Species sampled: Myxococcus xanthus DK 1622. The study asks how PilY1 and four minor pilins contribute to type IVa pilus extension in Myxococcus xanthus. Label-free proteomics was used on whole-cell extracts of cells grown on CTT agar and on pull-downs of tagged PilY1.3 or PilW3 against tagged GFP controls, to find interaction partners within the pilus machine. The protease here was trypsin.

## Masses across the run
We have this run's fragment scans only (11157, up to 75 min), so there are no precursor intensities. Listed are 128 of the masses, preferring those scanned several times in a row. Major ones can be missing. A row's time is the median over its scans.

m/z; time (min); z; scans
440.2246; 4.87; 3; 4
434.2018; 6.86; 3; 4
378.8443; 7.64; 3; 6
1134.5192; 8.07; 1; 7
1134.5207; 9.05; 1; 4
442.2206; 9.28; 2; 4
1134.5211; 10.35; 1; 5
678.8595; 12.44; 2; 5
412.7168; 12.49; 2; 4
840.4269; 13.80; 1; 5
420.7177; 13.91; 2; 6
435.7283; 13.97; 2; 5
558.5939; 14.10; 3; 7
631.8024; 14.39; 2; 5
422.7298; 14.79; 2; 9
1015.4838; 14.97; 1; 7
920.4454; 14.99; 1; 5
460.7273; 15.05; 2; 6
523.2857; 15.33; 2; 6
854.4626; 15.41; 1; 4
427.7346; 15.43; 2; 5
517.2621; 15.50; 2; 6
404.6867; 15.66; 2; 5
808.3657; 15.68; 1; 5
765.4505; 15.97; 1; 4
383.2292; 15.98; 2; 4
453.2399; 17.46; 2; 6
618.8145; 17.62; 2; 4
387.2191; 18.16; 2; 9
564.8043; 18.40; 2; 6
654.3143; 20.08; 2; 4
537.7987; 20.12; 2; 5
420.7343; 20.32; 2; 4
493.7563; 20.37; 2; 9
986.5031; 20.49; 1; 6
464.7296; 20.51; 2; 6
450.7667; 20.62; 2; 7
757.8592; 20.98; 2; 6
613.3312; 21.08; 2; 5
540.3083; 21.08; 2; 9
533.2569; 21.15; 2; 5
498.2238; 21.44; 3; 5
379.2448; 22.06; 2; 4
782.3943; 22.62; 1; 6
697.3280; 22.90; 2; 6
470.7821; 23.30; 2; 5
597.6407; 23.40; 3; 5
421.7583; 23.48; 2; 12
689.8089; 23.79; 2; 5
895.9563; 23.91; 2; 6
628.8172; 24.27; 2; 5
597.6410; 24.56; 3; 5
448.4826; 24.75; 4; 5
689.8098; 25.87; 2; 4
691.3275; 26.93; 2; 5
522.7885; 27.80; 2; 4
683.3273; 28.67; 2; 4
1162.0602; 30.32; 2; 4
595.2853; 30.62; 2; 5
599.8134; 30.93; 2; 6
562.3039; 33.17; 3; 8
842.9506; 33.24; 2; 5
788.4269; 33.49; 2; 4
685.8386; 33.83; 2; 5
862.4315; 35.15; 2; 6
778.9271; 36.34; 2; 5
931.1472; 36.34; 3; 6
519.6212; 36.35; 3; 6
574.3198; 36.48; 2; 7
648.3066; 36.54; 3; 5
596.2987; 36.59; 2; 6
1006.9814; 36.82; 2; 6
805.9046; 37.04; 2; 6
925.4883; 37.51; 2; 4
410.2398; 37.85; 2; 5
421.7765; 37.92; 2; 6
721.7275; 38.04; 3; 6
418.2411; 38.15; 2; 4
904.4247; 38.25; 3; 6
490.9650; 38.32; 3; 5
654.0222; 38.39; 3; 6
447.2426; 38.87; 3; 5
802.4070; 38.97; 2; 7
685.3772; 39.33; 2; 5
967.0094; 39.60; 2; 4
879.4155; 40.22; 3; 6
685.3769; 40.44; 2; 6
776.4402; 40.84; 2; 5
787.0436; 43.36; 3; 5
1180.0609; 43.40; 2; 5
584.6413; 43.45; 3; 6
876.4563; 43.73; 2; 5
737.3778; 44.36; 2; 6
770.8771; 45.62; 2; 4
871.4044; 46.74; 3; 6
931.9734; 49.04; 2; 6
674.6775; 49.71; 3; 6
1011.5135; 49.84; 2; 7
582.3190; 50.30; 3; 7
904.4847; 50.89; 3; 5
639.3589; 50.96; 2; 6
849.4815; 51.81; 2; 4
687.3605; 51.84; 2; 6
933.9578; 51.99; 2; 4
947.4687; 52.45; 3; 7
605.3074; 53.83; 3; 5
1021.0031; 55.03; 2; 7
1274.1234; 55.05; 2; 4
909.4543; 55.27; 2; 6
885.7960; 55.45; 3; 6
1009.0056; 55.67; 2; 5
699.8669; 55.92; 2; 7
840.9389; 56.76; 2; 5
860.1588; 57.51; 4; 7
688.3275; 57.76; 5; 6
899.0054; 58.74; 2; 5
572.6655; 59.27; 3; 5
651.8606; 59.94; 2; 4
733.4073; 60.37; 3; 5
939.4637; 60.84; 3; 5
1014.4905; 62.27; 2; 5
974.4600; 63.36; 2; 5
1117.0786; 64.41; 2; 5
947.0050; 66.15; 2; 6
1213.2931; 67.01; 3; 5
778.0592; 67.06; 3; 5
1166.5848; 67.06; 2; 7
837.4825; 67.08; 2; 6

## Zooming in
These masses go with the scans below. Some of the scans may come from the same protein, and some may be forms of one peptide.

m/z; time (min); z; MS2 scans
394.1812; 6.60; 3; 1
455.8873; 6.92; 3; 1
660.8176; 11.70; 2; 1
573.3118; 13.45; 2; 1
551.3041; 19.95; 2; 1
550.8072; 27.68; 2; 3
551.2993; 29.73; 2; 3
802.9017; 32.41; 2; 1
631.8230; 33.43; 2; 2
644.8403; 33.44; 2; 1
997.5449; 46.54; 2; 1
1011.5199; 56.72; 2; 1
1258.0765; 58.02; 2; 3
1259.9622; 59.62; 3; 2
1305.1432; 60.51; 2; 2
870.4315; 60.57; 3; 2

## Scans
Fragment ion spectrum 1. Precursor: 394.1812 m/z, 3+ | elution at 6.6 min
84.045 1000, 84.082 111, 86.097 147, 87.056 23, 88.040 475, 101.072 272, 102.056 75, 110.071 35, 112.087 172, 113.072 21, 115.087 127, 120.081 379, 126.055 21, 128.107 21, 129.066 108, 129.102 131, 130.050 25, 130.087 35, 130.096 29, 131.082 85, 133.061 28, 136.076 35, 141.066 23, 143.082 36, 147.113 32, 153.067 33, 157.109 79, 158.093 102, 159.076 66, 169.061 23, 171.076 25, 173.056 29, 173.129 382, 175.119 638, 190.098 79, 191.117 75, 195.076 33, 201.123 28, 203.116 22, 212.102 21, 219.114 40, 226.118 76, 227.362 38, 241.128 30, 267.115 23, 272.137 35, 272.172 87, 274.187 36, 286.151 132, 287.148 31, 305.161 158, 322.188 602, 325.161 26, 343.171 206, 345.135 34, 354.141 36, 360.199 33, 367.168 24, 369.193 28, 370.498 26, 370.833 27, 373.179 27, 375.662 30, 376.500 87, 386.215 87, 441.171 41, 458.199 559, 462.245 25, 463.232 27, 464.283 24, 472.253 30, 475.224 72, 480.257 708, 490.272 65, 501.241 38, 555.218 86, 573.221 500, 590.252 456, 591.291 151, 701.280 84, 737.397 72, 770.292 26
Best hit: REGDDQSAFR (0.99)
Source protein: Uncharacterized protein (MXAN_1372, Q1DCJ4)
Fragment matches:
* 175.119 = y1
* 322.188 = y2
* 480.257 = y4
* 286.151 = b2
* 343.171 = b3
* 458.199 = b4
* 573.221 = b5
* 701.280 = b6
* 157.109 = y1-H2O
* 158.093 = y1-NH3
* 305.161 = y2-NH3
* 462.245 = y4-H2O
* 463.232 = y4-NH3
* 591.291 = y5-NH3
* 325.161 = b3-H2O
* 441.171 = b4-NH3
* 555.218 = b5-H2O
* 131.082 = int SA-CO
* 141.066 = int SA-H2O
* 159.076 = int SA
* 173.056 = int GD
* 191.117 = int AF-CO
* 219.114 = int AF
* 84.045 = imm E-H2O
* 88.040 = imm D
* 101.072 = imm Q
* 102.056 = imm E
* 112.087 = imm R-NH3
* 120.081 = imm F

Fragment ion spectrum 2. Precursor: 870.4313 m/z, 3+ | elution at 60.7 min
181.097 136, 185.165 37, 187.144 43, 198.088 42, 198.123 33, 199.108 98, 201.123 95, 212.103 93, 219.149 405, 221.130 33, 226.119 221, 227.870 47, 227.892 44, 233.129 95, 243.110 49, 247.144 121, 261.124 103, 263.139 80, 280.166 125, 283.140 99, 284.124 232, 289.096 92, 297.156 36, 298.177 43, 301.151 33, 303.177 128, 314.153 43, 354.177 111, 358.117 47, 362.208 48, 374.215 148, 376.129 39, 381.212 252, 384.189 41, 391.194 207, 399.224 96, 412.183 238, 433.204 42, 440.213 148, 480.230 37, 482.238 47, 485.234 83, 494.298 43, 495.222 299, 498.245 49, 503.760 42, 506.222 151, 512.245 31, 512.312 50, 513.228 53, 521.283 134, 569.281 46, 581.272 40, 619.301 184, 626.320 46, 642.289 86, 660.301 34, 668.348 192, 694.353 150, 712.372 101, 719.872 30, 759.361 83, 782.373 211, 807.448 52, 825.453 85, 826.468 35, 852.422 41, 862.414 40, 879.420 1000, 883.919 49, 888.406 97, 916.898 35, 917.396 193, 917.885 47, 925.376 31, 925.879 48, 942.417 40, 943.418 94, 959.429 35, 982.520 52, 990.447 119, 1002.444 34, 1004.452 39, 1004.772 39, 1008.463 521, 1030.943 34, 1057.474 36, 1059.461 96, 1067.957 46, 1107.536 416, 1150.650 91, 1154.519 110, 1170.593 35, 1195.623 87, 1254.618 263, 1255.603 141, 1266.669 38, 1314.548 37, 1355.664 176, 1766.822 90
Best hit: ISMPTVTIPADQTFVEPYIDTDR (0.99)
Source protein: Uncharacterized protein (MXAN_1372, Q1DCJ4)
Fragment matches:
* 391.194 = y3
* 506.222 = y4
* 619.301 = y5
* 782.373 = y6
* 879.420 = y7
* 440.213 = y7++
* 1008.463 = y8
* 1107.536 = y9
* 1766.822 = y15
* 883.919 = y15++
* 201.123 = b2
* 1254.618 = b12
* 1355.664 = b13
* 301.151 = y5-H2O++
* 990.447 = y8-H2O
* 314.153 = b3-H2O
* 512.245 = b5-H2O
* 712.372 = b7-H2O
* 825.453 = b8-H2O
* 280.166 = int PTV-H2O
* 284.124 = int PAD
* 298.177 = int PTV
* 399.224 = int PTVT
* 412.183 = int PADQ
* 513.228 = int PADQT
* 660.301 = int PADQTF

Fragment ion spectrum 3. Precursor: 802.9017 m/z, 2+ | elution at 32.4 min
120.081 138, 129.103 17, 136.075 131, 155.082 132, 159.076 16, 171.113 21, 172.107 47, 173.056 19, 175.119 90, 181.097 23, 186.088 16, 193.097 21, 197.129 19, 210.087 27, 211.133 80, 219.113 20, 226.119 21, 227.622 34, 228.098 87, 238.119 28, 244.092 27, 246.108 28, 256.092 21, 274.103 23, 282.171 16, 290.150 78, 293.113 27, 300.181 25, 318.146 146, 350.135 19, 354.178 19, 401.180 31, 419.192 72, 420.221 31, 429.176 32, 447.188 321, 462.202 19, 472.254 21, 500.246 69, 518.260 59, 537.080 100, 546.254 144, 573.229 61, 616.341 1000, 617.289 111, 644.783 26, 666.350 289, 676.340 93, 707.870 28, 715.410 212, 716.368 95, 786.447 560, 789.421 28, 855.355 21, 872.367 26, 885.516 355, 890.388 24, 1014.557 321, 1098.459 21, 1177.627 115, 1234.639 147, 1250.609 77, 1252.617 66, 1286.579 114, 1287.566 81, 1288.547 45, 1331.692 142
Best hit: DGTPGYEVAVPVTSGR (0.99)
Source protein: Kinesin (MXAN_3009, Q1D805)
Fragment matches:
* 175.119 = y1
* 420.221 = y4
* 616.341 = y6
* 715.410 = y7
* 786.447 = y8
* 885.516 = y9
* 1014.557 = y10
* 1177.627 = y11
* 1234.639 = y12
* 1331.692 = y13
* 666.350 = y13++
* 173.056 = b2
* 274.103 = b3
* 890.388 = b9
* 707.870 = y14-H2O++
* 256.092 = b3-H2O
* 573.229 = b6-H2O
* 246.108 = a3
* 155.082 = int PG
* 159.076 = int GT
* 171.113 = int VA
* 197.129 = int VP
* 293.113 = int YE
* 318.146 = int PGY
* 350.135 = int GYE
* 419.192 = int TPGY
* 447.188 = int PGYE
* 546.254 = int PGYEV
* 617.289 = int PGYEVA
* 136.075 = imm Y

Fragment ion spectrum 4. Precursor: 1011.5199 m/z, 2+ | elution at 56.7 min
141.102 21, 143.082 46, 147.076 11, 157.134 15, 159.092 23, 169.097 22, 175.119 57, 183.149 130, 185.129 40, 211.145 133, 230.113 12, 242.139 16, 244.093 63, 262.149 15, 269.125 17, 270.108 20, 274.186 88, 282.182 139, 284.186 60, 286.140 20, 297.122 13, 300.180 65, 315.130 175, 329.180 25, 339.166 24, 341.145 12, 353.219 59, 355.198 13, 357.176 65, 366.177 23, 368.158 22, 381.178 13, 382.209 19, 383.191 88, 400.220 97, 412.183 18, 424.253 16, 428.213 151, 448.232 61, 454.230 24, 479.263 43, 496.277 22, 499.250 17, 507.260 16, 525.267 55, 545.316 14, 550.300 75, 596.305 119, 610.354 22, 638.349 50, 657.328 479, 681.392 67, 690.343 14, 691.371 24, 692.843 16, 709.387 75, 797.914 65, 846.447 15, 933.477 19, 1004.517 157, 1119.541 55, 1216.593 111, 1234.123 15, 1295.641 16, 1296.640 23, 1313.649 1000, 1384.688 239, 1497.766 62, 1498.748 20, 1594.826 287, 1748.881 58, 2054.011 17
Best hit: AAGDLPIAPPDASGVLEWSR (0.99)
Source protein: Kinesin (MXAN_3009, Q1D805)
Fragment matches:
* 175.119 = y1
* 262.149 = y2
* 448.232 = y3
* 846.447 = y7
* 933.477 = y8
* 1004.517 = y9
* 1119.541 = y10
* 1216.593 = y11
* 1313.649 = y12
* 657.328 = y12++
* 1384.688 = y13
* 692.843 = y13++
* 1497.766 = y14
* 1594.826 = y15
* 797.914 = y15++
* 143.082 = b2
* 315.130 = b4
* 428.213 = b5
* 525.267 = b6
* 638.349 = b7
* 709.387 = b8
* 1295.641 = y12-H2O
* 297.122 = b4-H2O
* 507.260 = b6-H2O
* 691.371 = b8-H2O
* 400.220 = a5
* 610.354 = a7
* 681.392 = a8
* 141.102 = int AP-CO
* 157.134 = int IA-CO
* 169.097 = int AP
* 183.149 = int LP-CO
* 185.129 = int IA
* 211.145 = int LP
* 244.093 = int AGD
* 282.182 = int PIA
* 286.140 = int GDL
* 357.176 = int AGDL
* 381.178 = int APPD
* 383.191 = int GDLP
* 159.092 = imm W
* 1296.640 = y12-H2O M+1

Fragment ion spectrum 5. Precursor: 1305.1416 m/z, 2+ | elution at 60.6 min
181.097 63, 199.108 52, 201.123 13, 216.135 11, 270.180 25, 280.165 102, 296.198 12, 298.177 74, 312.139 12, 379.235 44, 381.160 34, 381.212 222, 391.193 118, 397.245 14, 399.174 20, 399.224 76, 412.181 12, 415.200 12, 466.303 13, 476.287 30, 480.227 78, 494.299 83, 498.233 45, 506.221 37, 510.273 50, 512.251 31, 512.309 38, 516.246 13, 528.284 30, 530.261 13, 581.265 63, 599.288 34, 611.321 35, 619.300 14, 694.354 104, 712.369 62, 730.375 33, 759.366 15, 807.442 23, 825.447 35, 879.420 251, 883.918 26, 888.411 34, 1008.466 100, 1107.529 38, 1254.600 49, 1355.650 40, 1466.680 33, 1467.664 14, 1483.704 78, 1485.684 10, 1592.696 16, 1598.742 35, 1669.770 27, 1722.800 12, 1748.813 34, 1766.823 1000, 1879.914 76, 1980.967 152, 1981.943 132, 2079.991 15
The same neutral mass as scan 2, in a different charge state and at about the same time. The peaks in common include scan 2's y3, y4, y5, y7, y8, y9, y15 and y15++.
Best hit: ISMPTVTIPADQTFVEPYIDTDR (0.95)
Source protein: Uncharacterized protein (MXAN_1372, Q1DCJ4)
Fragment matches:
* 391.193 = y3
* 506.221 = y4
* 619.300 = y5
* 879.420 = y7
* 1008.466 = y8
* 1107.529 = y9
* 1254.600 = y10
* 1355.650 = y11
* 1483.704 = y12
* 1598.742 = y13
* 1669.770 = y14
* 1766.823 = y15
* 883.918 = y15++
* 1879.914 = y16
* 1980.967 = y17
* 2079.991 = y18
* 201.123 = b2
* 530.261 = b5
* 730.375 = b7
* 1466.680 = y12-NH3
* 1748.813 = y15-H2O
* 512.251 = b5-H2O
* 611.321 = b6-H2O
* 712.369 = b7-H2O
* 825.447 = b8-H2O
* 181.097 = int PT-H2O
* 199.108 = int PT
* 280.165 = int PTV-H2O
* 298.177 = int PTV
* 399.224 = int PTVT
* 412.181 = int PADQ
* 512.309 = int PTVTI

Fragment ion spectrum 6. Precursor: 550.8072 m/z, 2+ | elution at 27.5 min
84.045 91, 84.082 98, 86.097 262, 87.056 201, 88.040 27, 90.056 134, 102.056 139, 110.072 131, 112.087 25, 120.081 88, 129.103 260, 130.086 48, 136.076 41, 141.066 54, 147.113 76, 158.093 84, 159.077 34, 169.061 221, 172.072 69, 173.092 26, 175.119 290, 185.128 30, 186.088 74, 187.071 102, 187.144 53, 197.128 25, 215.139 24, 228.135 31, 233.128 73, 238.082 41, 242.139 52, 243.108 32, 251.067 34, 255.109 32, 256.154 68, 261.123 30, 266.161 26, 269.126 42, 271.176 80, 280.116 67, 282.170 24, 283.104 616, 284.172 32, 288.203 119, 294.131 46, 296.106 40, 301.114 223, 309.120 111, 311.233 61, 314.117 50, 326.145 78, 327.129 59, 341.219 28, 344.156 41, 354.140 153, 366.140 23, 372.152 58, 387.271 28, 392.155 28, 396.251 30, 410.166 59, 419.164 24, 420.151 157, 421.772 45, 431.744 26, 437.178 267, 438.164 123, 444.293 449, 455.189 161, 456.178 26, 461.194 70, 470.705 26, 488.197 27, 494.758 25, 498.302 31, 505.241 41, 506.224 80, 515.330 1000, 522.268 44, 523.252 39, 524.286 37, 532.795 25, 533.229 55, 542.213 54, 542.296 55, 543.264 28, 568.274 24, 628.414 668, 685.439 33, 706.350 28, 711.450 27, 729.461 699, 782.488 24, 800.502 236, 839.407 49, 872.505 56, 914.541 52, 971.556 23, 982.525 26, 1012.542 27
Best hit: EGNATIAGVIR (0.99)
Source protein: Uncharacterized protein (MXAN_7212, Q1CW98)
Fragment matches:
* 175.119 = y1
* 288.203 = y2
* 387.271 = y3
* 444.293 = y4
* 515.330 = y5
* 628.414 = y6
* 729.461 = y7
* 800.502 = y8
* 914.541 = y9
* 971.556 = y10
* 187.071 = b2
* 301.114 = b3
* 372.152 = b4
* 158.093 = y1-NH3
* 271.176 = y2-NH3
* 498.302 = y5-NH3
* 711.450 = y7-H2O
* 782.488 = y8-H2O
* 169.061 = b2-H2O
* 283.104 = b3-H2O
* 354.140 = b4-H2O
* 455.189 = b5-H2O
* 568.274 = b6-H2O
* 102.056 = a1
* 159.077 = a2
* 344.156 = a4
* 542.296 = precursor-NH3++
* 172.072 = int GN
* 173.092 = int AT
* 185.128 = int IA
* 186.088 = int NA
* 187.144 = int TI-CO
* 197.128 = int TI-H2O
* 215.139 = int TI
* 228.135 = int AGV
* 243.108 = int GNA
* 341.219 = int IAGV
* 84.045 = imm E-H2O
* 86.097 = imm L/I
* 87.056 = imm N
* 112.087 = imm R-NH3

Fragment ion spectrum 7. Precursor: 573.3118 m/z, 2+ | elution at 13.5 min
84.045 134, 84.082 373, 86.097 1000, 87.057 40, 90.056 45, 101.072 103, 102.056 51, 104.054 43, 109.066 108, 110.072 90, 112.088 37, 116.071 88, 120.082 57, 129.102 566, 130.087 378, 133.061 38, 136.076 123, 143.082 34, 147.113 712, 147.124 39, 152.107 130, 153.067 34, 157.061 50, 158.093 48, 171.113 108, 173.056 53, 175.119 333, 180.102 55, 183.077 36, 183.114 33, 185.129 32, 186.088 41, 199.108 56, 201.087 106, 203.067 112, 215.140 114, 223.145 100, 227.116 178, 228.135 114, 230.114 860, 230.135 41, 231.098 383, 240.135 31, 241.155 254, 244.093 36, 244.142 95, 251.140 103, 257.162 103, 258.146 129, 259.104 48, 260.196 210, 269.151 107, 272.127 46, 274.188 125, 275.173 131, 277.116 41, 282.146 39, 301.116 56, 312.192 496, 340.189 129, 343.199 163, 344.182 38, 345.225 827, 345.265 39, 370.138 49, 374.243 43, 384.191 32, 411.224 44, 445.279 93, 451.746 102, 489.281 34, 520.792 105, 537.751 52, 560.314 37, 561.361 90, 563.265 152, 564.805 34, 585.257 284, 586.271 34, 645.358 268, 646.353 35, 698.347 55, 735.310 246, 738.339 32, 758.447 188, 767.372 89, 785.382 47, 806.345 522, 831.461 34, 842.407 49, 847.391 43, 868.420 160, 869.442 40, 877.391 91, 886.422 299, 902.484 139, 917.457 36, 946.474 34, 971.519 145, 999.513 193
Best hit: SRPEDLSTLK (0.99)
Source protein: Efflux transporter, AcrB/AcrD/AcrF family, inner membrane component (MXAN_3903, Q1D5J0)
Fragment matches:
* 147.113 = y1
* 260.196 = y2
* 561.361 = y5
* 902.484 = y8
* 451.746 = y8++
* 244.142 = b2
* 585.257 = b5
* 698.347 = b6
* 785.382 = b7
* 886.422 = b8
* 999.513 = b9
* 129.102 = y1-H2O
* 130.087 = y1-NH3
* 520.792 = y9-H2O++
* 227.116 = b2-NH3
* 767.372 = b7-H2O
* 384.191 = b7-H2O++
* 868.420 = b8-H2O
* 971.519 = a9
* 564.805 = precursor-NH3++
* 84.045 = imm E-H2O
* 84.082 = imm K-NH3
* 86.097 = imm L/I
* 102.056 = imm E
* 112.088 = imm R-NH3

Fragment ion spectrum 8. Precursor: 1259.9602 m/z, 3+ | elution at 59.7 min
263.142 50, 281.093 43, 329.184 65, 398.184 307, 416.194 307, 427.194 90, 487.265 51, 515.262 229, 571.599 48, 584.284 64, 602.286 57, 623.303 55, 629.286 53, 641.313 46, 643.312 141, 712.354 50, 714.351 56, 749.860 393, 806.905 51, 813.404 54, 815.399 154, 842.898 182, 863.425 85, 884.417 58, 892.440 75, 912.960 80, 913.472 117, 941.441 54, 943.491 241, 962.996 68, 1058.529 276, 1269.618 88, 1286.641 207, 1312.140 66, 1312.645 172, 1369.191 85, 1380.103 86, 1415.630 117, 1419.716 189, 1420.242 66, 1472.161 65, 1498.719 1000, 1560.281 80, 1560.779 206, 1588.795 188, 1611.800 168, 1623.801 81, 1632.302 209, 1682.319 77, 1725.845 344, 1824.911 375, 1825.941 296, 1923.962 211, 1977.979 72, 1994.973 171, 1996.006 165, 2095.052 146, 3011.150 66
Best hit: WTQVSGPNATISGADQAVAVVNLPDLDDKTASFSFR (0.90)
Source protein: Peptidase, M36 (Fungalysin) family (MXAN_3564, Q1D6G9)
Fragment matches:
* 643.312 = y5
* 714.351 = y6
* 815.399 = y7
* 943.491 = y8
* 1058.529 = y9
* 1286.641 = y11
* 1498.719 = y13
* 749.860 = y13++
* 1611.800 = y14
* 1725.845 = y15
* 863.425 = y15++
* 1824.911 = y16
* 912.960 = y16++
* 1923.962 = y17
* 1312.140 = y25++
* 1560.281 = y30++
* 1588.795 = y31++
* 1632.302 = y32++
* 416.194 = b3
* 515.262 = b4
* 602.286 = b5
* 941.441 = b9
* 1269.618 = y11-NH3
* 1977.979 = y18-NH3
* 1623.801 = y32-NH3++
* 398.184 = b3-H2O
* 584.284 = b5-H2O
* 641.313 = b6-H2O
* 487.265 = a4
* 329.184 = int TQV
* 1312.645 = y25++ M+1
* 1560.779 = y30++ M+1

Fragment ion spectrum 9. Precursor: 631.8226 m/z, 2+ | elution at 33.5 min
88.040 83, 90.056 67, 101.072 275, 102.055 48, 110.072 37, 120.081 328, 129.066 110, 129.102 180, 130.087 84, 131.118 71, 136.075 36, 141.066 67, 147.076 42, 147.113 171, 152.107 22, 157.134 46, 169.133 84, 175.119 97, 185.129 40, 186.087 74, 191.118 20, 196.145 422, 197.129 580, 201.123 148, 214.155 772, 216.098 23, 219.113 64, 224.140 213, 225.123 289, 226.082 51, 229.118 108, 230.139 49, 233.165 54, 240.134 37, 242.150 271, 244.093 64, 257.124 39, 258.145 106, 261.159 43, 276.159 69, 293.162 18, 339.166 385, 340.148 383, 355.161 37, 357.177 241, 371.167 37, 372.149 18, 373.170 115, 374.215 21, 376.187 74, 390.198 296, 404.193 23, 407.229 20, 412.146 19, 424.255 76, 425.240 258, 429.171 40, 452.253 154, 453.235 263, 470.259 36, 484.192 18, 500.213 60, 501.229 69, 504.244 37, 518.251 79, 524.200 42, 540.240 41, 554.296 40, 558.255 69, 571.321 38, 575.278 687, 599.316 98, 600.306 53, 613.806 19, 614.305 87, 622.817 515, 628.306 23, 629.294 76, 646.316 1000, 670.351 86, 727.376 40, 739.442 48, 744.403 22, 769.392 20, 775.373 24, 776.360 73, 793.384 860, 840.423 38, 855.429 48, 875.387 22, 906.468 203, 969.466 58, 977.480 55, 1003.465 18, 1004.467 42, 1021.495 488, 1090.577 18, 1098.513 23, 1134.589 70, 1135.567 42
Best hit: QLDLFAGQNEK (0.99)
Source protein: Uncharacterized protein (MXAN_1372, Q1DCJ4)
Fragment matches:
* 147.113 = y1
* 276.159 = y2
* 390.198 = y3
* 575.278 = y5
* 646.316 = y6
* 793.384 = y7
* 906.468 = y8
* 1021.495 = y9
* 1134.589 = y10
* 242.150 = b2
* 357.177 = b3
* 470.259 = b4
* 129.102 = y1-H2O
* 130.087 = y1-NH3
* 258.145 = y2-H2O
* 373.170 = y3-NH3
* 501.229 = y4-NH3
* 558.255 = y5-NH3
* 628.306 = y6-H2O
* 629.294 = y6-NH3
* 775.373 = y7-H2O
* 776.360 = y7-NH3
* 1004.467 = y9-NH3
* 224.140 = b2-H2O
* 225.123 = b2-NH3
* 339.166 = b3-H2O
* 340.148 = b3-NH3
* 452.253 = b4-H2O
* 453.235 = b4-NH3
* 599.316 = b5-H2O
* 600.306 = b5-NH3
* 670.351 = b6-H2O
* 727.376 = b7-H2O
* 855.429 = b8-H2O
* 1098.513 = b10-H2O
* 101.072 = a1
* 214.155 = a2
* 622.817 = precursor-H2O++
* 129.066 = int AG
* 186.087 = int GQ
* 191.118 = int FA-CO
* 201.123 = int LD-CO
* 216.098 = int NE-CO
* 219.113 = int FA
* 226.082 = int NE-H2O
* 229.118 = int LD
* 233.165 = int LF-CO
* 244.093 = int NE
* 257.124 = int AGQ
* 261.159 = int LF
* 371.167 = int AGQN
* 372.149 = int QNE
* 376.187 = int DLF
* 404.193 = int FAGQ
* 429.171 = int GQNE
* 88.040 = imm D
* 102.055 = imm E
* 120.081 = imm F

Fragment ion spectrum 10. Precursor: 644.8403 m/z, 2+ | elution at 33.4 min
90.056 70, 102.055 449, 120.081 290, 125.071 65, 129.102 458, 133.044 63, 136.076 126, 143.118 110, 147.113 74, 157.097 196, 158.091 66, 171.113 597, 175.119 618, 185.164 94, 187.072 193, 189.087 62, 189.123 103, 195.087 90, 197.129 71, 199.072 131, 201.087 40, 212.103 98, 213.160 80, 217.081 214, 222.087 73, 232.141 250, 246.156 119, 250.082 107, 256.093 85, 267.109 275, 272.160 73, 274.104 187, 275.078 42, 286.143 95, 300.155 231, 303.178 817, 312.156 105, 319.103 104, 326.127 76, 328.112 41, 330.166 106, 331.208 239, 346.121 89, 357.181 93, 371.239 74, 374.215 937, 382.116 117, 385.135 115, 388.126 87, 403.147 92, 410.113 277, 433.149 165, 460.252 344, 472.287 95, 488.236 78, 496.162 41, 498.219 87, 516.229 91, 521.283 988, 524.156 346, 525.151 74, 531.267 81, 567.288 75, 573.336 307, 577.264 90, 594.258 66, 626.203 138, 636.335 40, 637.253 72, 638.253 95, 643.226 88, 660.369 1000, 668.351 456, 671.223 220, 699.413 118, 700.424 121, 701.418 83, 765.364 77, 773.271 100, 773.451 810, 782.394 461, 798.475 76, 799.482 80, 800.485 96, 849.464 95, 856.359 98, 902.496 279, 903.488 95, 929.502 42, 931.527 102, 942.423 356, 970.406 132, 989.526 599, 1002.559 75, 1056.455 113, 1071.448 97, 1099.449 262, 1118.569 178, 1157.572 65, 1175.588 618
Best hit: IGESELSIEVGR (0.99)
Source protein: Polyribonucleotide nucleotidyltransferase (pnp, Q1DAM1)
Fragment matches:
* 175.119 = y1
* 232.141 = y2
* 331.208 = y3
* 460.252 = y4
* 573.336 = y5
* 660.369 = y6
* 773.451 = y7
* 902.496 = y8
* 989.526 = y9
* 1118.569 = y10
* 1175.588 = y11
* 171.113 = b2
* 300.155 = b3
* 516.229 = b5
* 158.091 = y1-NH3
* 1157.572 = y11-H2O
* 498.219 = b5-H2O
* 143.118 = a2
* 272.160 = a3
* 488.236 = a5
* 256.093 = int GES-H2O
* 274.104 = int GES
* 312.156 = int SEL-H2O
* 330.166 = int SEL
* 403.147 = int GESE
* 102.055 = imm E

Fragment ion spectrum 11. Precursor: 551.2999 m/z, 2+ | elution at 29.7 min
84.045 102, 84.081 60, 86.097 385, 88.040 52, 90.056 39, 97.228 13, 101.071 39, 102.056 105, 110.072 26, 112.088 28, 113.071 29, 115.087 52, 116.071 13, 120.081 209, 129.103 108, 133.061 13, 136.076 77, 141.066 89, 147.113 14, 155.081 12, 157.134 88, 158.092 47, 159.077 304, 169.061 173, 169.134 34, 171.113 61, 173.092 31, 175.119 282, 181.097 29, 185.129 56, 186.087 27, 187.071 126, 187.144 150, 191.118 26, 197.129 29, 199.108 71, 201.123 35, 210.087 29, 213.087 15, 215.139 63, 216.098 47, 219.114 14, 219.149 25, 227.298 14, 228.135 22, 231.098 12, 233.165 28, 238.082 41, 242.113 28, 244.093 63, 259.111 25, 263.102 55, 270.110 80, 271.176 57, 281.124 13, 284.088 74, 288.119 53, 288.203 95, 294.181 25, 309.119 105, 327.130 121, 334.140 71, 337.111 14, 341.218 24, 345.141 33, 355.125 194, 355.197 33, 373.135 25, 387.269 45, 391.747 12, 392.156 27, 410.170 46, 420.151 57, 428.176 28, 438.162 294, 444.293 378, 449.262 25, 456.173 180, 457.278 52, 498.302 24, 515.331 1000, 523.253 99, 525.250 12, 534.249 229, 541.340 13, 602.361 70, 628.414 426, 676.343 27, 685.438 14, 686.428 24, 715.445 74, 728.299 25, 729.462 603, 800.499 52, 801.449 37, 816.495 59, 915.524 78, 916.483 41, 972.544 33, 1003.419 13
Relative to scan 6, this peptide measures about 0.99 Da heavier. The peaks in common include that scan's y1, y2, y3, y4, y5, y6, y7 and y8. Shifted by that mass: that scan's b4 to 373.135, y9 to 915.524, y10 to 972.544.
Best hit: EGN(deam)ATIAGVIR (0.99)
Source protein: Uncharacterized protein (MXAN_7212, Q1CW98)
Fragment matches:
* 175.119 = y1
* 288.203 = y2
* 387.269 = y3
* 444.293 = y4
* 515.331 = y5
* 628.414 = y6
* 729.462 = y7
* 800.499 = y8
* 915.524 = y9
* 972.544 = y10
* 187.071 = b2
* 373.135 = b4
* 158.092 = y1-NH3
* 271.176 = y2-NH3
* 498.302 = y5-NH3
* 391.747 = y8-H2O++
* 449.262 = y9-H2O++
* 169.061 = b2-H2O
* 284.088 = b3-H2O
* 355.125 = b4-H2O
* 456.173 = b5-H2O
* 102.056 = a1
* 159.077 = a2
* 345.141 = a4
* 155.081 = int AT-H2O
* 157.134 = int IA-CO
* 173.092 = int AT
* 185.129 = int IA
* 187.144 = int TI-CO
* 197.129 = int TI-H2O
* 215.139 = int TI
* 228.135 = int AGV
* 244.093 = int GN(deam)A
* 270.110 = int N(deam)AT-H2O
* 288.119 = int N(deam)AT
* 341.218 = int IAGV
* 84.045 = imm E-H2O
* 86.097 = imm L/I
* 112.088 = imm R-NH3

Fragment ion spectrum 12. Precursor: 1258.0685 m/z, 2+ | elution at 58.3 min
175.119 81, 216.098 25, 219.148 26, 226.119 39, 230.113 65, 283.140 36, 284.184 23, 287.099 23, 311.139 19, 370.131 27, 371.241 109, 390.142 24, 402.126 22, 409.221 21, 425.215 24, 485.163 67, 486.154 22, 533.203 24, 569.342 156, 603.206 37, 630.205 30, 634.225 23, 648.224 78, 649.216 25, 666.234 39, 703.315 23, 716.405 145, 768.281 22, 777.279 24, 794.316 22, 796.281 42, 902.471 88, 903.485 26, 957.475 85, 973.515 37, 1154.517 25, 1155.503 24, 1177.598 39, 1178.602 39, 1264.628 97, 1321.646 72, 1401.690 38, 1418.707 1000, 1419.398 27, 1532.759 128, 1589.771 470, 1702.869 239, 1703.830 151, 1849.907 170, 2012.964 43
Best hit: DDGNTYFLGNPGSGFAGEFPTPVR (0.90)
Source protein: TonB-dependent transporter Oar (oar, P38370)
Fragment matches:
* 175.119 = y1
* 371.241 = y3
* 569.342 = y5
* 716.405 = y6
* 902.471 = y8
* 973.515 = y9
* 1177.598 = y11
* 1264.628 = y12
* 1321.646 = y13
* 1418.707 = y14
* 1532.759 = y15
* 1589.771 = y16
* 1702.869 = y17
* 1849.907 = y18
* 2012.964 = y19
* 402.126 = b4
* 666.234 = b6
* 1401.690 = y14-NH3
* 485.163 = b5-H2O
* 486.154 = b5-NH3
* 648.224 = b6-H2O
* 649.216 = b6-NH3
* 796.281 = b7-NH3
* 216.098 = int NT
* 287.099 = int DGN
* 311.139 = int YF
* 1178.602 = y11 M+1

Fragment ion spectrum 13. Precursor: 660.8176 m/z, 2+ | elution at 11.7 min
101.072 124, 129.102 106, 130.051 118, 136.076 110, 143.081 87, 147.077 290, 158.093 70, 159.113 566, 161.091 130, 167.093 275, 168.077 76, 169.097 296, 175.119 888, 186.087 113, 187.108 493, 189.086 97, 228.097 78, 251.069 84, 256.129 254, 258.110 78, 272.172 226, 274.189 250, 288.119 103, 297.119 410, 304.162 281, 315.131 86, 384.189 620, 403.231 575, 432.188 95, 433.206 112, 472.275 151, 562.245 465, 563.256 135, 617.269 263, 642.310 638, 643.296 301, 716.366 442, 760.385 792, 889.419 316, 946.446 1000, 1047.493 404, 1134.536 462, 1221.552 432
Best hit: VSSTGEVVEEER (0.99)
Source protein: Lipoprotein (MXAN_2231, Q1DA71)
Fragment matches:
* 175.119 = y1
* 304.162 = y2
* 433.206 = y3
* 562.245 = y4
* 760.385 = y6
* 889.419 = y7
* 946.446 = y8
* 1047.493 = y9
* 1134.536 = y10
* 1221.552 = y11
* 187.108 = b2
* 158.093 = y1-NH3
* 643.296 = y5-H2O
* 169.097 = b2-H2O
* 256.129 = b3-H2O
* 642.310 = b7-H2O
* 159.113 = a2
* 161.091 = int ST-CO
* 189.086 = int ST
* 288.119 = int TGE

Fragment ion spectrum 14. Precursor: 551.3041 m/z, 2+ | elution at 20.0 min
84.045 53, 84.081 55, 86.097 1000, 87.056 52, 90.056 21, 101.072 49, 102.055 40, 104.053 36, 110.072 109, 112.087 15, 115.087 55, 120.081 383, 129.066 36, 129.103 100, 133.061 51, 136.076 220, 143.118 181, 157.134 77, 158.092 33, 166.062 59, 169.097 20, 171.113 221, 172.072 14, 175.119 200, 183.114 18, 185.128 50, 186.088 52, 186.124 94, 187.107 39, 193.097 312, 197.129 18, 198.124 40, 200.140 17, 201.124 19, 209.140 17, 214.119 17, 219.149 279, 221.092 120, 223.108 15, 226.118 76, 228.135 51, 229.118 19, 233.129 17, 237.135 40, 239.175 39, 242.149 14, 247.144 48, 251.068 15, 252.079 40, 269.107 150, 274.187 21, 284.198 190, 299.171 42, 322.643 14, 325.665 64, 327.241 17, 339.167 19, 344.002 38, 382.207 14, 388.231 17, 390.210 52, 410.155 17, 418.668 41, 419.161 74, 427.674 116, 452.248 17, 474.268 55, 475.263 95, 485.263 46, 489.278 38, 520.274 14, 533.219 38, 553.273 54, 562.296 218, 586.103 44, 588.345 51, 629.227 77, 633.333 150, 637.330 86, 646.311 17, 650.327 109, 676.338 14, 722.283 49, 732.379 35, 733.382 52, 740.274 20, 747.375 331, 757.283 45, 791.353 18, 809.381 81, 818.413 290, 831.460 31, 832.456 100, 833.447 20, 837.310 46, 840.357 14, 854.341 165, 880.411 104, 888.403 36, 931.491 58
Best hit: GLLANASSAAAR (0.99)
Source protein: Mce family protein (MXAN_0251, Q1DFP1)
Fragment matches:
* 175.119 = y1
* 388.231 = y4
* 475.263 = y5
* 562.296 = y6
* 633.333 = y7
* 747.375 = y8
* 818.413 = y9
* 931.491 = y10
* 171.113 = b2
* 284.198 = b3
* 158.092 = y1-NH3
* 452.248 = b5-NH3
* 143.118 = a2
* 214.119 = int AAA
* 299.171 = int LAN
* 86.097 = imm L/I
* 87.056 = imm N
* 112.087 = imm R-NH3

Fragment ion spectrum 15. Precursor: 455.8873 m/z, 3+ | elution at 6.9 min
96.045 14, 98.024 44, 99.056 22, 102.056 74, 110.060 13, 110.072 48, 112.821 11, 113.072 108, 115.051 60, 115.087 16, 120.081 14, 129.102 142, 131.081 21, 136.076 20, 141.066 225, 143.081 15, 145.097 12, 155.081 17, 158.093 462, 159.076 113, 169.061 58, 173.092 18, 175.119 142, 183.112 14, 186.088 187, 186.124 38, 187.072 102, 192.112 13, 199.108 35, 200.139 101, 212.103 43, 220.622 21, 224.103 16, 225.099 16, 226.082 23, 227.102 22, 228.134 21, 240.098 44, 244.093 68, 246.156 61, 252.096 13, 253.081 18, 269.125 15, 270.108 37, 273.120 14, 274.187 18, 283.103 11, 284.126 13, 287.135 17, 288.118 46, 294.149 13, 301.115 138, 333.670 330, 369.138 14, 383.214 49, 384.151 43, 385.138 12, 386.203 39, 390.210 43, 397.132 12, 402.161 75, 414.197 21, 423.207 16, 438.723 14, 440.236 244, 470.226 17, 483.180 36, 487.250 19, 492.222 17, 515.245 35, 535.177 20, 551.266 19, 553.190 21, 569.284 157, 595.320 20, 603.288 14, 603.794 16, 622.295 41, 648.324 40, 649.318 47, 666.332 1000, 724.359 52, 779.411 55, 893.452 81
Best hit: NATGENLPEGHAR (0.99)
Source protein: Uncharacterized protein (MXAN_1148, Q1DD65)
Fragment matches:
* 175.119 = y1
* 246.156 = y2
* 383.214 = y3
* 192.112 = y3++
* 440.236 = y4
* 220.622 = y4++
* 569.284 = y5
* 666.332 = y6
* 333.670 = y6++
* 779.411 = y7
* 390.210 = y7++
* 893.452 = y8
* 186.088 = b2
* 287.135 = b3
* 423.207 = y4-NH3
* 551.266 = y5-H2O
* 648.324 = y6-H2O
* 438.723 = y8-NH3++
* 169.061 = b2-NH3
* 269.125 = b3-H2O
* 270.108 = b3-NH3
* 158.093 = a2
* 131.081 = int TG-CO
* 141.066 = int TG-H2O
* 145.097 = int AT-CO
* 155.081 = int AT-H2O
* 159.076 = int TG
* 173.092 = int AT
* 187.072 = int GE
* 199.108 = int PE-CO
* 200.139 = int NL-CO
* 226.082 = int EN-H2O
* 227.102 = int PE
* 228.134 = int NL
* 244.093 = int EN
* 283.103 = int GEN-H2O
* 284.126 = int PEG
* 288.118 = int TGE
* 301.115 = int GEN
* 402.161 = int TGEN
* 414.197 = int GENL
* 492.222 = int PEGHA
* 102.056 = imm E
* 110.072 = imm H

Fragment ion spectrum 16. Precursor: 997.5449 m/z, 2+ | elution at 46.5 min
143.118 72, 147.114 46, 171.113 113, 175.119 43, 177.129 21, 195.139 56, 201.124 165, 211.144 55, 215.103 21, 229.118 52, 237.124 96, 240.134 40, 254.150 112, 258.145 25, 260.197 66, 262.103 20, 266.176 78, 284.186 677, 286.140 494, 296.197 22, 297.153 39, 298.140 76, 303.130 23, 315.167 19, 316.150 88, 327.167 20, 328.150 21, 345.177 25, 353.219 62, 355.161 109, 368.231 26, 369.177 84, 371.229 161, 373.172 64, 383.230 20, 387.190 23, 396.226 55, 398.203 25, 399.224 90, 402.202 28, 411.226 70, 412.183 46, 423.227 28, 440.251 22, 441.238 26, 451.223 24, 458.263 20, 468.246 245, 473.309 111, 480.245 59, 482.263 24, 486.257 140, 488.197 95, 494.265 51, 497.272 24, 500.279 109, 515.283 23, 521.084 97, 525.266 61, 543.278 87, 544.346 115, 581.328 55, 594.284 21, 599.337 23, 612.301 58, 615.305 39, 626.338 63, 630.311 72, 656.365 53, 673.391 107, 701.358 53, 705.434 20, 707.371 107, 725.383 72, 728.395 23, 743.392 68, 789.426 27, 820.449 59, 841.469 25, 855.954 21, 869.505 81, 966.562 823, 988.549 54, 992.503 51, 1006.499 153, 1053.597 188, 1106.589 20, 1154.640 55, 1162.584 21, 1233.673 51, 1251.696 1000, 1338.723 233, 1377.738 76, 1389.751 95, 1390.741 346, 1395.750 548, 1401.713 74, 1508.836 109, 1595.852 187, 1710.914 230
Best hit: AVDISLGSPTSPPVEAGGVLK (0.99)
Source protein: Mce family protein (MXAN_0251, Q1DFP1)
Fragment matches:
* 147.114 = y1
* 260.197 = y2
* 473.309 = y5
* 544.346 = y6
* 673.391 = y7
* 869.505 = y9
* 966.562 = y10
* 1053.597 = y11
* 1154.640 = y12
* 1251.696 = y13
* 1338.723 = y14
* 1395.750 = y15
* 1508.836 = y16
* 171.113 = b2
* 286.140 = b3
* 399.224 = b4
* 486.257 = b5
* 599.337 = b6
* 656.365 = b7
* 743.392 = b8
* 1377.738 = y15-H2O
* 789.426 = y17-H2O++
* 468.246 = b5-H2O
* 581.328 = b6-H2O
* 725.383 = b8-H2O
* 143.118 = a2
* 258.145 = a3
* 371.229 = a4
* 458.263 = a5
* 988.549 = precursor-H2O++
* 201.124 = int IS
* 215.103 = int VD
* 229.118 = int DI
* 298.140 = int DIS-H2O
* 316.150 = int DIS
* 345.177 = int SLGS
* 373.172 = int SPTS
* 423.227 = int PPVE
* 480.245 = int PTSPP
* 494.265 = int PPVEA

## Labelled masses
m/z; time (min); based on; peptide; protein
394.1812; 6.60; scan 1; REGDDQSAFR; Uncharacterized protein (Q1DCJ4)
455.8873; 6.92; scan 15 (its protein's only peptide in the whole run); NATGENLPEGHAR; Uncharacterized protein (Q1DD65) (rests on one peptide)
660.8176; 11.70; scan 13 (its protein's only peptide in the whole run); VSSTGEVVEEER; Lipoprotein (Q1DA71) (rests on one peptide)
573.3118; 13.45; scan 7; SRPEDLSTLK; Efflux transporter, AcrB/AcrD/AcrF family, inner membrane component (Q1D5J0)
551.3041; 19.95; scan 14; GLLANASSAAAR; Mce family protein (Q1DFP1)
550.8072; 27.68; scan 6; EGNATIAGVIR; Uncharacterized protein (Q1CW98)
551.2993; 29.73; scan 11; EGN(deam)ATIAGVIR; Uncharacterized protein (Q1CW98)
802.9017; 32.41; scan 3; DGTPGYEVAVPVTSGR; Kinesin (Q1D805)
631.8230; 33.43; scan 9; QLDLFAGQNEK; Uncharacterized protein (Q1DCJ4)
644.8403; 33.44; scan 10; IGESELSIEVGR; pnp
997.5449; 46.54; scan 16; AVDISLGSPTSPPVEAGGVLK; Mce family protein (Q1DFP1)
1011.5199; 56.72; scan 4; AAGDLPIAPPDASGVLEWSR; Kinesin (Q1D805)
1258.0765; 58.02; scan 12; DDGNTYFLGNPGSGFAGEFPTPVR; oar
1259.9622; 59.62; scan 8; WTQVSGPNATISGADQAVAVVNLPDLDDKTASFSFR; Peptidase, M36 (Fungalysin) family (Q1D6G9)
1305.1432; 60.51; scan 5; ISMPTVTIPADQTFVEPYIDTDR; Uncharacterized protein (Q1DCJ4)
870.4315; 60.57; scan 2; ISMPTVTIPADQTFVEPYIDTDR; Uncharacterized protein (Q1DCJ4)

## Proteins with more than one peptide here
- Scans 1, 2, 5 and 9: 3 peptides of Uncharacterized protein (MXAN_1372, Q1DCJ4). These scans cover residues 75-84, 168-178 and 204-226 of its 256 residues.
- Scans 3 and 4: 2 peptides of Kinesin (MXAN_3009, Q1D805). These scans cover residues 270-289 and 458-473 of its 760 residues.
- Scans 14 and 16: 2 peptides of Mce family protein (MXAN_0251, Q1DFP1). These scans cover residues 120-140 and 220-231 of its 402 residues.